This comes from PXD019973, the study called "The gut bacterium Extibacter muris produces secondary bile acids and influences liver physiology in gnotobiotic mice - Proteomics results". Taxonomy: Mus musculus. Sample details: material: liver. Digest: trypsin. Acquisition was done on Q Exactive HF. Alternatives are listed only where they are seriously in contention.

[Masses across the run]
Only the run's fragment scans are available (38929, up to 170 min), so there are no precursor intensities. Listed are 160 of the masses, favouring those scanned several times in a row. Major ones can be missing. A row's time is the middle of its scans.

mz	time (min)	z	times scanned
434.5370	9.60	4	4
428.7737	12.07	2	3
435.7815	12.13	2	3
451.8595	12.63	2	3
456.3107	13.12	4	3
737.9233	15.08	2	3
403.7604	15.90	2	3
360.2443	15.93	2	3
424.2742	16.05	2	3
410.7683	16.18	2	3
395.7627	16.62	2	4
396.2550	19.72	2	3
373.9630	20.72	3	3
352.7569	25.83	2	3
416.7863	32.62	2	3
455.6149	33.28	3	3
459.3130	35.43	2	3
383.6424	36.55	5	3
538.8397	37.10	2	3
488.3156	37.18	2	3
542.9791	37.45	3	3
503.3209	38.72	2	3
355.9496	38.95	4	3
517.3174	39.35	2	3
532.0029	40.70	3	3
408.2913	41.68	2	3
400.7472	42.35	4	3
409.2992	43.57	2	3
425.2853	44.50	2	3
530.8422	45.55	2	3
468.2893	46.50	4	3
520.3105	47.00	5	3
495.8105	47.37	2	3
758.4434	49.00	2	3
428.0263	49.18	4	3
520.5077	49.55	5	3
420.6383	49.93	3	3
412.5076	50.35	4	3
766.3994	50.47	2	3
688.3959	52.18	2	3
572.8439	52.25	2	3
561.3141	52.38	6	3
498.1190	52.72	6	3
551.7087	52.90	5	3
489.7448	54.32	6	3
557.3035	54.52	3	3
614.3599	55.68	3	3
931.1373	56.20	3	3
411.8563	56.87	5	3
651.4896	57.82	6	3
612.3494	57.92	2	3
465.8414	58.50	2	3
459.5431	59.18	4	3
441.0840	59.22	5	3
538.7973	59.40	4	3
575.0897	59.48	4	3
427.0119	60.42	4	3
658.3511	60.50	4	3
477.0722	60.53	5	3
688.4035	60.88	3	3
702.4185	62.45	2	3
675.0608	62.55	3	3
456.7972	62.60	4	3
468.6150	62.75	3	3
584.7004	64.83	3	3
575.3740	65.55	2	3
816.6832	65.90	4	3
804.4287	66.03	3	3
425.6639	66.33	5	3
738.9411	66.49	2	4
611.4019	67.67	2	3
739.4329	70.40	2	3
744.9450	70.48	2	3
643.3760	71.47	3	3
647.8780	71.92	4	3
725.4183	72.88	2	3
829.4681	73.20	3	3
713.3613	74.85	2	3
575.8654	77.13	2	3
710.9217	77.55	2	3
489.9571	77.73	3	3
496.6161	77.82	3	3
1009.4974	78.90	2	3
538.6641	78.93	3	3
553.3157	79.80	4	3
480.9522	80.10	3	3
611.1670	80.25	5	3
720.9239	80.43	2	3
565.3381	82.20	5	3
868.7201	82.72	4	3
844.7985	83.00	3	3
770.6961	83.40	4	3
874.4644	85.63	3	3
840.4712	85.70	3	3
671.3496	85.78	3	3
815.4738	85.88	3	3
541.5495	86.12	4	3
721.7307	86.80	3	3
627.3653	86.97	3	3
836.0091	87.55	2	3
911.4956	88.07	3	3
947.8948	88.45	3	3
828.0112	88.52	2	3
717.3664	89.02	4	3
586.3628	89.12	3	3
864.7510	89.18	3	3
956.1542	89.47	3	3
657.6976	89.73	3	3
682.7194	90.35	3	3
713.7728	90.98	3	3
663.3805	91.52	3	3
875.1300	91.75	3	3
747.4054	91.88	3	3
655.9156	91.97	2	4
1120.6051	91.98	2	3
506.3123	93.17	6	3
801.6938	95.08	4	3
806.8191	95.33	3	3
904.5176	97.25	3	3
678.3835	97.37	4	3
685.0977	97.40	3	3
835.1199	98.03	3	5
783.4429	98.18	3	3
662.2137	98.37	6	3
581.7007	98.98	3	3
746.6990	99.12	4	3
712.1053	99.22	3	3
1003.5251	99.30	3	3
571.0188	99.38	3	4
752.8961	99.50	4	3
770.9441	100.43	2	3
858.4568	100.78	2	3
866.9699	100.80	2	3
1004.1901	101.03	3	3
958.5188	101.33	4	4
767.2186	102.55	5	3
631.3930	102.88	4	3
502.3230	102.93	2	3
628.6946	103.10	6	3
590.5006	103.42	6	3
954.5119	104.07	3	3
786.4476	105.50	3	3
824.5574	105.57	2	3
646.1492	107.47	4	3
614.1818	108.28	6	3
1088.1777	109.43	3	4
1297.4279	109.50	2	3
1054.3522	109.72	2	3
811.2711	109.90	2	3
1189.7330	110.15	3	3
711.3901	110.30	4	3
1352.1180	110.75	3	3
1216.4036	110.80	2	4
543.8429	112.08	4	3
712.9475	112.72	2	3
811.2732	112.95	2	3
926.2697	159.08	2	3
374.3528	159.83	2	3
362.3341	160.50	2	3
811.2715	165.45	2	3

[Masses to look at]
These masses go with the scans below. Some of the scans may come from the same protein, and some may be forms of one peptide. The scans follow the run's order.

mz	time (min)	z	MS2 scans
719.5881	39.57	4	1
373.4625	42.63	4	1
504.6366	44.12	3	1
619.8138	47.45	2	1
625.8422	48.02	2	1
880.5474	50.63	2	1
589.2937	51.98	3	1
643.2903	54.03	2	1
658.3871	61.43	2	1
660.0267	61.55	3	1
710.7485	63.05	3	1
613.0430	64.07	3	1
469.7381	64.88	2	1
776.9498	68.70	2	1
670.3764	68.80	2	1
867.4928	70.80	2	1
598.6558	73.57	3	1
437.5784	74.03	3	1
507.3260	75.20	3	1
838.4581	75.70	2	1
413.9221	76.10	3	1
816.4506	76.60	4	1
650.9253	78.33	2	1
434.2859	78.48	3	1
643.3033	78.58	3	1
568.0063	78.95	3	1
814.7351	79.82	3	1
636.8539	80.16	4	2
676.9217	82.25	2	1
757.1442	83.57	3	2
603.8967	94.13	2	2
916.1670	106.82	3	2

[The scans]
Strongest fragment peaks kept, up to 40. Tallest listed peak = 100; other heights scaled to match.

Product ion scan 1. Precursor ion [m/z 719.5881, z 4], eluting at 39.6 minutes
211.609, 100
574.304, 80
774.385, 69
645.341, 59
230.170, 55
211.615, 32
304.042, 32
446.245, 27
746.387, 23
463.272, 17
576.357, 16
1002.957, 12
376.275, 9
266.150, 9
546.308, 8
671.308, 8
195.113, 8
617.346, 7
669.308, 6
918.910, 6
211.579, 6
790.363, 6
Candidate sequences:
- (tmt)-SEQAEPPAAADTHEAGDQNEAEK(tmt) + a sodium ion in place of a proton (+21.982 Da) (site open) [0.40]
Peak assignments:
195.11 PP internal
230.17 cleaved tag
266.15 PPA internal
376.28 y1
446.25 b2
546.31 a3
574.30 b3
576.36 y3
617.35 a4
645.34 b4
671.31 y10^2
746.39 a5
774.39 b5
790.36 y12^2
918.91 y15^2
1002.96 y17^2

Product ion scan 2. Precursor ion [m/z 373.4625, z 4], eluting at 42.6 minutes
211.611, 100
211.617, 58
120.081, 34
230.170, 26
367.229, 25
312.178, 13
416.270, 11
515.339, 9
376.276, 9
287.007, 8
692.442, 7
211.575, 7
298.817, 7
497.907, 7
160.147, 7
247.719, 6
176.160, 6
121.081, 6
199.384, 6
Candidate sequences: not identified

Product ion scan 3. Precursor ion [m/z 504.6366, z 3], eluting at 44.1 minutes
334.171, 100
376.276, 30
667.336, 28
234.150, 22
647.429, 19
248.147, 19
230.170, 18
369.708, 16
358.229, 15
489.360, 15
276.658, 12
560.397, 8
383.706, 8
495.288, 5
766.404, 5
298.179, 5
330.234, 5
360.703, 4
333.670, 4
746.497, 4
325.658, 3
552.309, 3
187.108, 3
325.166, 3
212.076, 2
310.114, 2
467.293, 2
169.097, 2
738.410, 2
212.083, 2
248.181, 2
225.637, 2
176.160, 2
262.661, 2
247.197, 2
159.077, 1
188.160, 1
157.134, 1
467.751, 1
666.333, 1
Candidate sequences:
- (tmt)-QHGDVVSAIK(tmt) [0.99]
Peak assignments:
159.08 SA internal
169.10 VS-H2O internal
187.11 VS internal
230.17 cleaved tag
248.15 b2^2
276.66 b3^2
310.11 HGD internal
325.17 b4-H2O^2
325.66 b4-NH3^2
330.23 a1
334.17 b4^2
358.23 b1
376.28 y1
383.71 b5^2
467.29 a2
467.75 b7-H2O^2
489.36 y2
495.29 b2
552.31 b3
560.40 y3
647.43 y4
667.34 b4
738.41 a5
746.50 y5
766.40 b5

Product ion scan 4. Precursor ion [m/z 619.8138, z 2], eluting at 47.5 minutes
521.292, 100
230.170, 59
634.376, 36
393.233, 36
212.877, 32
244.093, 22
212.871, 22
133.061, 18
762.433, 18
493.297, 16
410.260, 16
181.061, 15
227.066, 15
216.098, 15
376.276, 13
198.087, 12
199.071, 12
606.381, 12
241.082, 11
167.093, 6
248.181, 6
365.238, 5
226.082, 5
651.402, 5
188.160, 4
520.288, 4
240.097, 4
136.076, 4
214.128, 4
Candidate sequences:
- (tmt)-YQLQSQEN [0.98]
Peak assignments:
133.06 y1
136.08 Y immonium
198.09 QS-H2O internal
216.10 QS internal
230.17 cleaved tag
244.09 y2-H2O
365.24 a1
393.23 b1
493.30 a2
521.29 b2
606.38 a3
634.38 b3
762.43 b4

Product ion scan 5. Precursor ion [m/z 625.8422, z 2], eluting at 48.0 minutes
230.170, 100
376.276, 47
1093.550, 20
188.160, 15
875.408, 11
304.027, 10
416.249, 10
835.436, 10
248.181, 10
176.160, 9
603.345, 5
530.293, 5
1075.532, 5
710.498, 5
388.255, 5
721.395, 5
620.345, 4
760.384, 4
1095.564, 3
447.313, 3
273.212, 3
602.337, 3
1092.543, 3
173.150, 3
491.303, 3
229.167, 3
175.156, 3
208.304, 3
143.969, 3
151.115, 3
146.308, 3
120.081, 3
Candidate sequences:
- (tmt)-WADSADK(tmt) [0.85]
Peak assignments:
230.17 cleaved tag
376.28 y1
388.26 a1
416.25 b1
491.30 y2
760.38 b5
835.44 y6
875.41 b6

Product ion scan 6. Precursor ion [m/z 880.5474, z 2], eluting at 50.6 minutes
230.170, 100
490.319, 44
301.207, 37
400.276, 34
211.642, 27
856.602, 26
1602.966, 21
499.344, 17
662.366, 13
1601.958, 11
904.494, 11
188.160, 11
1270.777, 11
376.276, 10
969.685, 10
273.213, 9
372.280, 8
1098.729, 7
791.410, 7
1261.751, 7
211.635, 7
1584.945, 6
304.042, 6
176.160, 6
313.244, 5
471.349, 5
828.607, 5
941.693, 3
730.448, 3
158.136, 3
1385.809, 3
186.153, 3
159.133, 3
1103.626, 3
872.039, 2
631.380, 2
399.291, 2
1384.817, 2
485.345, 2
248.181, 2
Candidate sequences:
- (tmt)-AVVK(tmt)LEGDNK(tmt) [0.99]
Peak assignments:
230.17 cleaved tag
273.21 a1
301.21 b1
372.28 a2
376.28 y1
400.28 b2
471.35 a3
485.35 b5^2
490.32 y2
499.34 b3
631.38 y7^2
662.37 y4
730.45 y9^2
791.41 y5
828.61 a4
856.60 b4
872.04 p-NH3^2
904.49 y6
941.69 a5
969.69 b5
1098.73 b6
1261.75 y7
1270.78 b8
1384.82 b9
1385.81 b9 isotope

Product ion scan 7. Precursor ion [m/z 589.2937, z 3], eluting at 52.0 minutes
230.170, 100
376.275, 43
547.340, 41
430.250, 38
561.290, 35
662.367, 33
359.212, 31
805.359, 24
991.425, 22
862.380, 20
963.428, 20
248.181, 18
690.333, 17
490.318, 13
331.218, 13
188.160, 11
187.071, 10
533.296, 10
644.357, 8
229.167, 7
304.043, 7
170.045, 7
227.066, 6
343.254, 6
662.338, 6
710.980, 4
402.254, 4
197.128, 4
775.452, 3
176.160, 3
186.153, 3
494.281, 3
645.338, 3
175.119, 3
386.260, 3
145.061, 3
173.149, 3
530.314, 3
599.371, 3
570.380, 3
Candidate sequences:
- (tmt)-EAMEDGEIDGNK(tmt) [0.99]
Peak assignments:
187.07 GE internal
230.17 cleaved tag
331.22 a1
359.21 b1
376.28 y1
402.25 a2
430.25 b2
490.32 y2
530.31 y3-NH3
533.30 a3
547.34 y3
561.29 b3
644.36 y4-H2O
645.34 y4-NH3
662.34 a4
662.37 y4
690.33 b4
775.45 y5
805.36 b5
862.38 b6
963.43 a7
991.43 b7

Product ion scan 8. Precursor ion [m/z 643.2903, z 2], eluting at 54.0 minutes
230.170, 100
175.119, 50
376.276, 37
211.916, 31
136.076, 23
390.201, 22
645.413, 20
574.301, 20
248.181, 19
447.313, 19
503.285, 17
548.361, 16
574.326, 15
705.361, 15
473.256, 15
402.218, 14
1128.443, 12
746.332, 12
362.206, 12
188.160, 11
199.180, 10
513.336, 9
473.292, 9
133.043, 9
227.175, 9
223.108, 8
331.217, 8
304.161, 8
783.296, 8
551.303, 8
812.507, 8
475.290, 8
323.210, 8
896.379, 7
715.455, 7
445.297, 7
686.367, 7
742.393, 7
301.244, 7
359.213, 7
Candidate sequences:
- (tmt)-C(cam)IAMC(cam)MDR [0.99]
Peak assignments:
133.04 C(cam) immonium
175.12 y1
230.17 cleaved tag
362.21 a1
390.20 b1
475.29 a2
503.29 b2
574.33 b3
705.36 b4
783.30 y6
896.38 y7

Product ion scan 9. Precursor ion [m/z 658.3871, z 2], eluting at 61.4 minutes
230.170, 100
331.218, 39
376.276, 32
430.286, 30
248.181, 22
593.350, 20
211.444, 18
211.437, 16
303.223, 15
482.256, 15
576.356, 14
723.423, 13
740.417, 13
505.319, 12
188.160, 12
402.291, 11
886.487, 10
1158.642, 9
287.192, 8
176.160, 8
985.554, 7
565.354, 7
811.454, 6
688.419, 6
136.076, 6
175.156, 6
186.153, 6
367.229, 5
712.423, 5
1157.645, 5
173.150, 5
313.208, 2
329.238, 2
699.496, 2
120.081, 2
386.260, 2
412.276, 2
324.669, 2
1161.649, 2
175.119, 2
Candidate sequences:
- (tmt)-TVYFAEK(tmt) [0.99]
Peak assignments:
120.08 F immonium
136.08 Y immonium
230.17 cleaved tag
303.22 a1
331.22 b1
376.28 y1
402.29 a2
412.28 b2-H2O
430.29 b2
505.32 y2
565.35 a3
576.36 y3
593.35 b3
712.42 a4
723.42 y4
740.42 b4
811.45 b5
886.49 y5
985.55 y6

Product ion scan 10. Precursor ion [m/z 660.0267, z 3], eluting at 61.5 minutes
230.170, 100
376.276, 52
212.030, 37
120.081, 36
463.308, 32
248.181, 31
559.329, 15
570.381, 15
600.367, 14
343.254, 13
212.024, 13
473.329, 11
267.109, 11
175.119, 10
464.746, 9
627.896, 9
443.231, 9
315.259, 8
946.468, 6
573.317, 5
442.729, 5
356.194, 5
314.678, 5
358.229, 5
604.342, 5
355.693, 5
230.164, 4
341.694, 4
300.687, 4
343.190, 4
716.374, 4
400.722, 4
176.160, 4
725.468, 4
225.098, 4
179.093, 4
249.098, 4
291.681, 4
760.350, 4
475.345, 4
Candidate sequences:
- (tmt)-ITDSGQDTAFLHSK(tmt) [0.90]
Peak assignments:
120.08 F immonium
230.17 cleaved tag
291.68 y3-H2O^2
300.69 y3^2
315.26 a1
343.25 b1
376.28 y1
463.31 y2
559.33 b3
600.37 y3
946.47 b7

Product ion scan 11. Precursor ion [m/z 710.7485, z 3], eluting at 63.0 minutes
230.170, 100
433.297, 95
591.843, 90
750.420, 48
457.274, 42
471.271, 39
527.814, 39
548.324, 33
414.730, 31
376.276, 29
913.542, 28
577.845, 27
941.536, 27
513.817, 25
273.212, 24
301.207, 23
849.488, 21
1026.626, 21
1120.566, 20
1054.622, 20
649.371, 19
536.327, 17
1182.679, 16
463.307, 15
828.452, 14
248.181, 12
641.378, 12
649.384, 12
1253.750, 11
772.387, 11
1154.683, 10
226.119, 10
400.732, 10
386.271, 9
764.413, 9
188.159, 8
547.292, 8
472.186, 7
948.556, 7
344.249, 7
Candidate sequences:
- (tmt)-RPNSGSLIQVVTTDGK(tmt) [0.99]
Peak assignments:
230.17 cleaved tag
376.28 y1
386.27 b1
414.73 b6^2
433.30 y2
471.27 b7^2
527.81 b8^2
548.32 y3
591.84 b9^2
641.38 b10^2
649.37 y4
750.42 y5
828.45 b6
849.49 y6
913.54 a7
941.54 b7
948.56 y7
1026.63 a8
1054.62 b8
1154.68 a9
1182.68 b9
Probably mixed in: (tmt)-APQMDWSK(tmt) (2+), giving y2 463.31, y3 649.38, y4 764.41, b5 772.39, y7 1120.57

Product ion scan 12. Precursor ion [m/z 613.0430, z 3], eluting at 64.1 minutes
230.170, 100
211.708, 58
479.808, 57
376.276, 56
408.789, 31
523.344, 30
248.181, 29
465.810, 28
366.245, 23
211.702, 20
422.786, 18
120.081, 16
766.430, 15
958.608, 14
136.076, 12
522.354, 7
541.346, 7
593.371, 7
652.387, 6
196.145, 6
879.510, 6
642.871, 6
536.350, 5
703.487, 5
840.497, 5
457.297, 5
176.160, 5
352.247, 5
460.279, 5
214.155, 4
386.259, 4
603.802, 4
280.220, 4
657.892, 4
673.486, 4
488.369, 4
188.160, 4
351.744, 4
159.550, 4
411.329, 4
Candidate sequences:
- (tmt)-K(tmt)GSLNINEFK(tmt) [0.99]
Peak assignments:
120.08 F immonium
230.17 cleaved tag
366.25 b3^2
376.28 y1
422.79 b4^2
479.81 b5^2
523.34 y2
536.35 b6^2
593.37 b7^2
652.39 y3
657.89 b8^2
703.49 a3
766.43 y4
879.51 y5
958.61 b5

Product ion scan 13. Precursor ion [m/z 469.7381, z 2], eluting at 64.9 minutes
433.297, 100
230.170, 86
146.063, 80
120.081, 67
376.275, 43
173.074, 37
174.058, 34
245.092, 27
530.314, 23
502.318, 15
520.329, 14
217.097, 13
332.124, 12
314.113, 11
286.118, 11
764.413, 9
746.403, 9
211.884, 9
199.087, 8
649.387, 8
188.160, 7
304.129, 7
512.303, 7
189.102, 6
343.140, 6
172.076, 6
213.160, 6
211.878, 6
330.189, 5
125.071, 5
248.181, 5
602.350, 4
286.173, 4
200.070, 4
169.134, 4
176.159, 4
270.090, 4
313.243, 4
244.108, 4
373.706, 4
Candidate sequences: none found

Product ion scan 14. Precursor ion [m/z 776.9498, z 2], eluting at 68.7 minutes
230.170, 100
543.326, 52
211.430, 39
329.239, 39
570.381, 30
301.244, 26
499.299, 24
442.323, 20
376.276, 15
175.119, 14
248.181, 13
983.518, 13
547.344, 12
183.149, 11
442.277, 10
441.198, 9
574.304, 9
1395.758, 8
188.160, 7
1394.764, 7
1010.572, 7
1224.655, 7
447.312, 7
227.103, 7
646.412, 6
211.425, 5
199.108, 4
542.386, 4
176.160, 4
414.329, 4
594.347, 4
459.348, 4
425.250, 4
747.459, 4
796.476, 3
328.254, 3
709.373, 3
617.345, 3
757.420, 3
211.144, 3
Candidate sequences:
- (tmt)-VIQPEVDTPLGR [0.99]
Peak assignments:
175.12 y1
183.15 PL-CO internal
199.11 TP internal
211.14 PL internal
227.10 PE internal
230.17 cleaved tag
301.24 a1
329.24 b1
414.33 a2
425.25 y4-NH3
441.20 PEVD internal
442.28 y4
442.32 b2
542.39 a3
543.33 y5
570.38 b3
757.42 y7
796.48 b5
983.52 y9
1010.57 b7
1224.66 y11

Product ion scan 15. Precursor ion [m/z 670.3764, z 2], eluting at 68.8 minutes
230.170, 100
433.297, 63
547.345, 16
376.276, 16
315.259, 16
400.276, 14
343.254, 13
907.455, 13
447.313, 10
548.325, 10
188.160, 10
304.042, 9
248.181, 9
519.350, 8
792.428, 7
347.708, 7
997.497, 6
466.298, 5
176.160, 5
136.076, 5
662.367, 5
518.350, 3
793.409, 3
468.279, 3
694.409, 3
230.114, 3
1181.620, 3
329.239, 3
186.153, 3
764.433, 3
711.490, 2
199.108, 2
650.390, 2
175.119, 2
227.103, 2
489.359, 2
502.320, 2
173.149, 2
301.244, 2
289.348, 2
Candidate sequences:
- (tmt)-IGFMNN(deam)GK(tmt) [0.99]
Peak assignments:
230.17 cleaved tag
315.26 a1
343.25 b1
376.28 y1
400.28 b2
433.30 y2
519.35 a3
547.35 b3
548.33 y3
662.37 y4
764.43 a5
792.43 b5
793.41 y5
907.46 b6
997.50 y7

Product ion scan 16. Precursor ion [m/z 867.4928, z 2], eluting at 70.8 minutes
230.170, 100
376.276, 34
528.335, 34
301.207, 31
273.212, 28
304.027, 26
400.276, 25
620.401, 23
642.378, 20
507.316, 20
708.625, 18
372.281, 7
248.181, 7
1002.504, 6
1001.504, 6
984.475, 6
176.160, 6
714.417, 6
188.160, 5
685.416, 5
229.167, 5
Candidate sequences:
- (tmt)-AVQNAC(cam)QILMK(tmt) [0.99]
Peak assignments:
230.17 cleaved tag
273.21 a1
301.21 b1
372.28 a2
376.28 y1
400.28 b2
507.32 y2
528.34 b3
620.40 y3
642.38 b4
984.48 b7-NH3
1001.50 b7
1002.50 b7 isotope

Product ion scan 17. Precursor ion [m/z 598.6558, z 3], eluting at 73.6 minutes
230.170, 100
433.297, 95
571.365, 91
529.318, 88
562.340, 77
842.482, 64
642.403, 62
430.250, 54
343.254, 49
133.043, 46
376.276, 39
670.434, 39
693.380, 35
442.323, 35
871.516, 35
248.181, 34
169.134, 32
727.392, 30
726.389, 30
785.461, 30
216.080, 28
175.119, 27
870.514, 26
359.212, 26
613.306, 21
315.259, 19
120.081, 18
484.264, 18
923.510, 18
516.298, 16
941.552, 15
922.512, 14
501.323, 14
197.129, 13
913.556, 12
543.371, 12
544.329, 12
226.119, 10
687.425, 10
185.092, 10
Candidate sequences:
- (tmt)-IVEVN(deam)GVC(cam)MEGK(tmt) [0.99]
Peak assignments:
133.04 C(cam) immonium
230.17 cleaved tag
315.26 a1
343.25 b1
376.28 y1
433.30 y2
442.32 b2
543.37 a3
544.33 y3-H2O
562.34 y3
571.37 b3
670.43 b4
693.38 y4
785.46 b5
842.48 b6
913.56 a7
941.55 b7

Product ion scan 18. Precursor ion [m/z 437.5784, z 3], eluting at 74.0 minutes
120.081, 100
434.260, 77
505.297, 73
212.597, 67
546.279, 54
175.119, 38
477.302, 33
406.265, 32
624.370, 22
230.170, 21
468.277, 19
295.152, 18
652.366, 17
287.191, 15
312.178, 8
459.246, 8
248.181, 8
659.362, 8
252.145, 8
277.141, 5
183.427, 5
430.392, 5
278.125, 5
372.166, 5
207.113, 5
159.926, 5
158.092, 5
Candidate sequences:
- (tmt)-GFAFISFHR [0.99]
Peak assignments:
120.08 F immonium
158.09 y1-NH3
175.12 y1
230.17 cleaved tag
287.19 b1
295.15 y2-NH3
312.18 y2
372.17 SFH internal
406.27 a2
434.26 b2
459.25 y3
477.30 a3
505.30 b3
546.28 y4
624.37 a4
652.37 b4
659.36 y5

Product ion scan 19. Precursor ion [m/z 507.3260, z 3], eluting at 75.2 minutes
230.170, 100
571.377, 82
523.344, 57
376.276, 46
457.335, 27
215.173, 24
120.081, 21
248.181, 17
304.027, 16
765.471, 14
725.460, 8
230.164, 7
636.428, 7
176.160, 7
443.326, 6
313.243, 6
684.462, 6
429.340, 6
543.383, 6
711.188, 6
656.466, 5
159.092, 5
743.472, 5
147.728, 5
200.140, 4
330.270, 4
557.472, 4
Candidate sequences:
- K(tmt)VNLAELFK(tmt) [0.95]
- (tmt)-KVNLAELFK(tmt) [0.05]
Peak assignments, assuming the first:
120.08 F immonium
230.17 cleaved tag
330.27 a1
376.28 y1
429.34 a2
457.34 b2
523.34 y2
543.38 a3
571.38 b3
636.43 y3
656.47 a4
684.46 b4
765.47 y4

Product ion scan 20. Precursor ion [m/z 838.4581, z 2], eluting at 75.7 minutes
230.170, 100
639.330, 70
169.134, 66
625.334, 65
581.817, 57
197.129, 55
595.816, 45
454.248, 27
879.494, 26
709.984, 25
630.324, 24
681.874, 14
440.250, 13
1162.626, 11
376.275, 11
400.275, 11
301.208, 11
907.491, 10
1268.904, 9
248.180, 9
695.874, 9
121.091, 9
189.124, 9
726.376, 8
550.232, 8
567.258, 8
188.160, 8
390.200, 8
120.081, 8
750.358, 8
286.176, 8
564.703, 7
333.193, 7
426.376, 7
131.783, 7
Candidate sequences:
- (tmt)-C(cam)C(cam)K(tmt)PWSIPVA [0.99]
Peak assignments:
189.12 y2
230.17 cleaved tag
286.18 y3
390.20 b1
550.23 b2
595.82 b5^2
630.32 b6-H2O^2
639.33 b6^2
695.87 b7^2
879.49 a3
907.49 b3

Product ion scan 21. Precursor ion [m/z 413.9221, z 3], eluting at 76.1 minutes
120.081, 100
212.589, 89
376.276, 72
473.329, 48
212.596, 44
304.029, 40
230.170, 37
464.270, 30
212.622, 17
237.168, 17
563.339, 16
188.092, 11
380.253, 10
Candidate sequences:
- (tmt)-FSVGFPK(tmt) [0.95]
Peak assignments:
120.08 F immonium
230.17 cleaved tag
237.17 y2^2
376.28 y1
464.27 b2
473.33 y2
563.34 b3

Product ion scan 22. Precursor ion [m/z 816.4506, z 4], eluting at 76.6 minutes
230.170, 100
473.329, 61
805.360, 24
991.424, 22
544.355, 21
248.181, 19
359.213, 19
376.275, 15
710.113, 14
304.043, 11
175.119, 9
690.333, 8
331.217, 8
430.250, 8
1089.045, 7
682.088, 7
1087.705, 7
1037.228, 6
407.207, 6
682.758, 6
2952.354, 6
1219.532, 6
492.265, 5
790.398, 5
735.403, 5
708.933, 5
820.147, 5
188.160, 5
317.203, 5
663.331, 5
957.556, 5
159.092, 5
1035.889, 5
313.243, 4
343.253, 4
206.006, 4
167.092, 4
Compared with scan 7, this peptide measures about 1496.91 Da heavier. Recurring here: scan 7's b1, b2, b4, b5, b7 and y1.
Candidate sequences:
- (tmt)-EAMEDGEIDGNK(tmt)VTLDWAK(tmt)PK(tmt) [0.99]
Peak assignments:
159.09 W immonium
230.17 cleaved tag
331.22 a1
359.21 b1
376.28 y1
430.25 b2
473.33 y2
544.36 y5^2
682.09 y12^3
690.33 b4
708.93 y8^2
805.36 b5
820.15 y16^3
991.42 b7
1087.71 y5
1219.53 b9

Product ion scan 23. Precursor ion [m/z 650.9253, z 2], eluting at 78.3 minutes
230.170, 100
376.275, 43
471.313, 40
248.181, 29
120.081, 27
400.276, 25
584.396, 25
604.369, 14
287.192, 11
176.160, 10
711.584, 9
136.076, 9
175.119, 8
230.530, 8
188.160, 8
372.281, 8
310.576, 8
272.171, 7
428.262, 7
Candidate sequences:
- (tmt)-GIAIIPMK(tmt) [0.99]
Peak assignments:
230.17 cleaved tag
287.19 b1
372.28 a2
376.28 y1
400.28 b2
471.31 b3
584.40 b4
604.37 y3

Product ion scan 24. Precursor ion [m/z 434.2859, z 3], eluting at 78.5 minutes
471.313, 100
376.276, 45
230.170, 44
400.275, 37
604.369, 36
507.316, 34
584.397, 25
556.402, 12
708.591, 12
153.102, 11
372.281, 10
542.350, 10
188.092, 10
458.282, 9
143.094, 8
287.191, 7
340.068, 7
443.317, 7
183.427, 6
Same neutral mass as scan 23, in a different charge state and at about the same time. Recurring here: that scan's b1, b2, b3, b4, y1 and y3.
Candidate sequences:
- (tmt)-GIAIIPMK(tmt) [0.99]
Peak assignments:
230.17 cleaved tag
287.19 b1
372.28 a2
376.28 y1
400.28 b2
443.32 a3
471.31 b3
507.32 y2
556.40 a4
584.40 b4
604.37 y3

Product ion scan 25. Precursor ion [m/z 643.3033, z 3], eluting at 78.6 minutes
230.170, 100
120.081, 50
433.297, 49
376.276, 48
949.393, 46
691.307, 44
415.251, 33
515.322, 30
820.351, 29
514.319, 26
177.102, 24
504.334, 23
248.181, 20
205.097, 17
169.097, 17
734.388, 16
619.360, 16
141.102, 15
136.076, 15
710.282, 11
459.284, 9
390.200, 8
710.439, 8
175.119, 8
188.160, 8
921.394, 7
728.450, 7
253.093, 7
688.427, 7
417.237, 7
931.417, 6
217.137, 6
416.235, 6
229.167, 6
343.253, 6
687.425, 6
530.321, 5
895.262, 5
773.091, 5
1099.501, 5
Candidate sequences:
- (tmt)-C(cam)WDEEMLDDAGK(tmt) via the M+1 peak [0.99]
Peak assignments:
230.17 cleaved tag
376.28 y1
390.20 b1
433.30 y2
504.33 y3
619.36 y4
691.31 b3
734.39 y5
820.35 b4
921.39 a5
949.39 b5

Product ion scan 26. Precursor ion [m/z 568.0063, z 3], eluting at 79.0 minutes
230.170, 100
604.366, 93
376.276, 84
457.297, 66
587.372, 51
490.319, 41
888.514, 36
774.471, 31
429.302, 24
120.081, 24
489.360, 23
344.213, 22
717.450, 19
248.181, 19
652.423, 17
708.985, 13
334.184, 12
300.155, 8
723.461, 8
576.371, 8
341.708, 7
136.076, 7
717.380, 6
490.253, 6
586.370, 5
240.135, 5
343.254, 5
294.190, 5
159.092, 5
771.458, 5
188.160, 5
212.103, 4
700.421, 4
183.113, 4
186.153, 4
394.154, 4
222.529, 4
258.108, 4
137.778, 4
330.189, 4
Candidate sequences:
- (tmt)-NLFIGNLNPNK(tmt) [0.99]
Peak assignments:
120.08 F immonium
212.10 NP internal
230.17 cleaved tag
294.19 y3^2
344.21 b1
376.28 y1
429.30 a2
457.30 b2
490.32 y2
576.37 a3
587.37 y3
604.37 b3
700.42 b4-NH3
717.45 b4
774.47 b5
888.51 b6

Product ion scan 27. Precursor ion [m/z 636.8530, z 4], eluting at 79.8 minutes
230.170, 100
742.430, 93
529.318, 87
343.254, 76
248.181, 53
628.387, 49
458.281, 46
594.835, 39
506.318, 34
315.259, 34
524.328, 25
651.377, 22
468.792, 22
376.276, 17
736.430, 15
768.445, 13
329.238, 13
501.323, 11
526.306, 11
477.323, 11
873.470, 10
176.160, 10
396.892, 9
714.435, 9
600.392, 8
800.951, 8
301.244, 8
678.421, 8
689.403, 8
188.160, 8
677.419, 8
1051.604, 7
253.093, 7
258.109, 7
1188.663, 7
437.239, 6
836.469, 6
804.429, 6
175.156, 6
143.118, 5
Candidate sequences:
- (tmt)-SLAFHGC(cam)LLIATSADDIGPK(tmt) [0.60]
Peak assignments:
230.17 cleaved tag
376.28 y1
437.24 y6^2
501.32 b3
800.95 b13^2
836.47 b14^2

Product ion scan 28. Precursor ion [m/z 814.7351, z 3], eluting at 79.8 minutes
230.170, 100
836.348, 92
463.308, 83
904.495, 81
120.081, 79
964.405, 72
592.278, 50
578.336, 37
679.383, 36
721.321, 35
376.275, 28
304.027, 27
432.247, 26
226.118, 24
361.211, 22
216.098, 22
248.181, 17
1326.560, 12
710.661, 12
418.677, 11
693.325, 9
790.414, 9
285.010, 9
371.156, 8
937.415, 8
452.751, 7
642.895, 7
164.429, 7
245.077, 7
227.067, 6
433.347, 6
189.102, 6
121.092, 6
Candidate sequences:
- (tmt)-MAC(cam)EDQFTNLVPQTDSK(tmt) [0.90]
Peak assignments:
120.08 F immonium
216.10 TN internal
226.12 PQ internal
227.07 ED-H2O internal
230.17 cleaved tag
245.08 ED internal
361.21 b1
376.28 y1
432.25 b2
452.75 y6^2
463.31 y2
578.34 y3
592.28 b3
679.38 y4
693.33 a4
721.32 b4
790.41 y5-NH3
836.35 b5
904.50 y6
964.41 b6
1326.56 b9

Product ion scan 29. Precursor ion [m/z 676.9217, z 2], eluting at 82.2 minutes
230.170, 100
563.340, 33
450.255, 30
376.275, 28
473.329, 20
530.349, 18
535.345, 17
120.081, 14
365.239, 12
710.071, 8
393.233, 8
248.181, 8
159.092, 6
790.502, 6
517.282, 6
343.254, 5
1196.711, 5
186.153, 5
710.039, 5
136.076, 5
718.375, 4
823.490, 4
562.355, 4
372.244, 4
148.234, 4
Candidate sequences:
- (tmt)-YGILFGPK(tmt) [0.99]
Peak assignments:
120.08 F immonium
136.08 Y immonium
230.17 cleaved tag
365.24 a1
376.28 y1
393.23 b1
450.26 b2
473.33 y2
530.35 y3
535.35 a3
563.34 b3
790.50 y5
823.49 b5

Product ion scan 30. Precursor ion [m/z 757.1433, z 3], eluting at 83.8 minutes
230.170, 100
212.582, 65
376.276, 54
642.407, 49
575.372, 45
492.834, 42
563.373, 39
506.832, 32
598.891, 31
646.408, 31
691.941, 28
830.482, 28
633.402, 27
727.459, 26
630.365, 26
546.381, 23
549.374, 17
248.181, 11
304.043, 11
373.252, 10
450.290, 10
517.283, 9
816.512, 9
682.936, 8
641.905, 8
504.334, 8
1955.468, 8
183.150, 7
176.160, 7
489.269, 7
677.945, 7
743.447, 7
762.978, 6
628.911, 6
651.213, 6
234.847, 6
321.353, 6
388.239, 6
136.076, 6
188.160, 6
Candidate sequences:
- (tmt)-ASK(tmt)PGLLASVAAVAAQK(tmt) [0.99]
Peak assignments:
230.17 cleaved tag
373.25 b3^2
376.28 y1
388.24 b2
450.29 b5^2
504.33 y2
506.83 b6^2
563.37 b7^2
575.37 y3
598.89 b8^2
633.40 b9-H2O^2
642.41 b9^2
646.41 y4
682.94 b10-H2O^2
691.94 b10^2
727.46 b11^2
762.98 b12^2
816.51 y6

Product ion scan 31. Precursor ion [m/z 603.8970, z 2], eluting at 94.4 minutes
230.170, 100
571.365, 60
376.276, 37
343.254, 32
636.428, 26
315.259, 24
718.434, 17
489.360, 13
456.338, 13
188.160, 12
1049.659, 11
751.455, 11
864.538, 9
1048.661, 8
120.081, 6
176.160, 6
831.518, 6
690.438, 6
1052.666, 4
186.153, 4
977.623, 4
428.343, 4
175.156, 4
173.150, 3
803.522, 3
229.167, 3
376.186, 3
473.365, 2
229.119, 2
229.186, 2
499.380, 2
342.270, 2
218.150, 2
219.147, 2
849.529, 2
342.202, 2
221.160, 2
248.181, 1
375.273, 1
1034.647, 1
Candidate sequences: unknown

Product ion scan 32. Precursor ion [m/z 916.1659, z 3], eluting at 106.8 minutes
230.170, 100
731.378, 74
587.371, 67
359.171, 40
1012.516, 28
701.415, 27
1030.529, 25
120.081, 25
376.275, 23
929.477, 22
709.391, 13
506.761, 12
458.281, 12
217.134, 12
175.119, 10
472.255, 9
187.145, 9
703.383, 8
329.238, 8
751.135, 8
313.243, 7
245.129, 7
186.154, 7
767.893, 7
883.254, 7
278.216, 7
Candidate sequences:
- (tmt)-VEGSEPTTPFNLFIGNLNPNK(tmt) [0.90]
Peak assignments:
120.08 F immonium
217.13 PF-CO internal
230.17 cleaved tag
245.13 PF internal
329.24 b1
359.17 PFN internal
376.28 y1
458.28 b2
472.26 PFNL internal
587.37 y3
701.42 y4
703.38 a5
731.38 b5
929.48 b7
1012.52 b8-H2O
1030.53 b8

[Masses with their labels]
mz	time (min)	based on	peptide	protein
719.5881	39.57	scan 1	(tmt)-SEQAEPPAAADTHEAGDQNEAEK(tmt) with a sodium ion in place of a proton (+21.982 Da) (unlocalised) (only a guess)	Nherf1, if the peptide is right
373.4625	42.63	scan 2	not assigned	-
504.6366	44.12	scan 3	(tmt)-QHGDVVSAIK(tmt)	Nherf1
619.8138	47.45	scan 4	(tmt)-YQLQSQEN	Fabp1
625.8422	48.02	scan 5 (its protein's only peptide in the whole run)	(tmt)-WADSADK(tmt)	Mpzl2 (rests on one peptide)
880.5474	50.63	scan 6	(tmt)-AVVK(tmt)LEGDNK(tmt)	Fabp1
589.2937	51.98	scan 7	(tmt)-EAMEDGEIDGNK(tmt)	Ncl
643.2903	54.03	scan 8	(tmt)-C(cam)IAMC(cam)MDR	Timm13
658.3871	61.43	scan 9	(tmt)-TVYFAEK(tmt)	Crip2
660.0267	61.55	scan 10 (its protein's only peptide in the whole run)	(tmt)-ITDSGQDTAFLHSK(tmt)	Zc3hav1 (rests on one peptide)
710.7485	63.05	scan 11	(tmt)-RPNSGSLIQVVTTDGK(tmt)	Qdpr
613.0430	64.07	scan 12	(tmt)-K(tmt)GSLNINEFK(tmt)	S100a13
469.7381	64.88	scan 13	not assigned	-
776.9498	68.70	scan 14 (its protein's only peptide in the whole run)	(tmt)-VIQPEVDTPLGR	Ces3b (rests on one peptide)
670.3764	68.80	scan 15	(tmt)-IGFMNN(deam)GK(tmt)	Aox3
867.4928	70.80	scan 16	(tmt)-AVQNAC(cam)QILMK(tmt)	Aox3
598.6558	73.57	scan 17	(tmt)-IVEVN(deam)GVC(cam)MEGK(tmt)	Nherf1
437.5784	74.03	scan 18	(tmt)-GFAFISFHR	Eif3g
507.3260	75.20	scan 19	K(tmt)VNLAELFK(tmt) (site uncertain)	Prdx5
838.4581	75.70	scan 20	(tmt)-C(cam)C(cam)K(tmt)PWSIPVA	Aox3
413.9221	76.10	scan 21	(tmt)-FSVGFPK(tmt)	Aox3
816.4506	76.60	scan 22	(tmt)-EAMEDGEIDGNK(tmt)VTLDWAK(tmt)PK(tmt)	Ncl
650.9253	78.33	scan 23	(tmt)-GIAIIPMK(tmt)	Aox3
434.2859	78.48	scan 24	(tmt)-GIAIIPMK(tmt)	Aox3
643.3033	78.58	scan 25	(tmt)-C(cam)WDEEMLDDAGK(tmt) via the M+1 peak	Aox3
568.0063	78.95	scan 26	(tmt)-NLFIGNLNPNK(tmt)	Ncl
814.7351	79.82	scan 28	(tmt)-MAC(cam)EDQFTNLVPQTDSK(tmt)	Aox3
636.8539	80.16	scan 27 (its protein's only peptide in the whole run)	(tmt)-SLAFHGC(cam)LLIATSADDIGPK(tmt) (uncertain)	Uncharacterized protein (Q8CBS4), if the peptide is right (rests on one peptide)
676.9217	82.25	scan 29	(tmt)-YGILFGPK(tmt)	Crip2
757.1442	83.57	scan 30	(tmt)-ASK(tmt)PGLLASVAAVAAQK(tmt)	Aox3
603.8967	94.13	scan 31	not assigned	-
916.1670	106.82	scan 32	(tmt)-VEGSEPTTPFNLFIGNLNPNK(tmt)	Ncl

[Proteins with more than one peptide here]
- Scans 3 and 17: 2 peptides of Na(+)/H(+) exchange regulatory cofactor NHE-RF1 (Nherf1, P70441). These scans cover residues 194-215 of its 355 residues. Scan 1 may belong here too.
- Scans 4 and 6: 2 peptides of Fatty acid-binding protein, liver (Fabp1, P12710). These scans cover residues 7-14 and 81-90 of its 127 residues.
- Scans 7, 22, 26 and 32: 4 peptides of Nucleolin (Ncl, P09405). These scans cover residues 300-320 and 625-645 of its 707 residues.
- Scans 9 and 29: 2 peptides of Cysteine-rich protein 2 (Crip2, Q9DCT8). These scans cover residues 11-17 and 179-186 of its 208 residues.
- Scans 15, 16, 20, 21, 23, 24, 25, 28 and 30: 8 peptides of Aldehyde oxidase 3 (Aox3, G3X982). These scans cover residues 484-495, 807-823, 853-860, 1002-1016, 1094-1104 and 1309-1335 of its 1335 residues.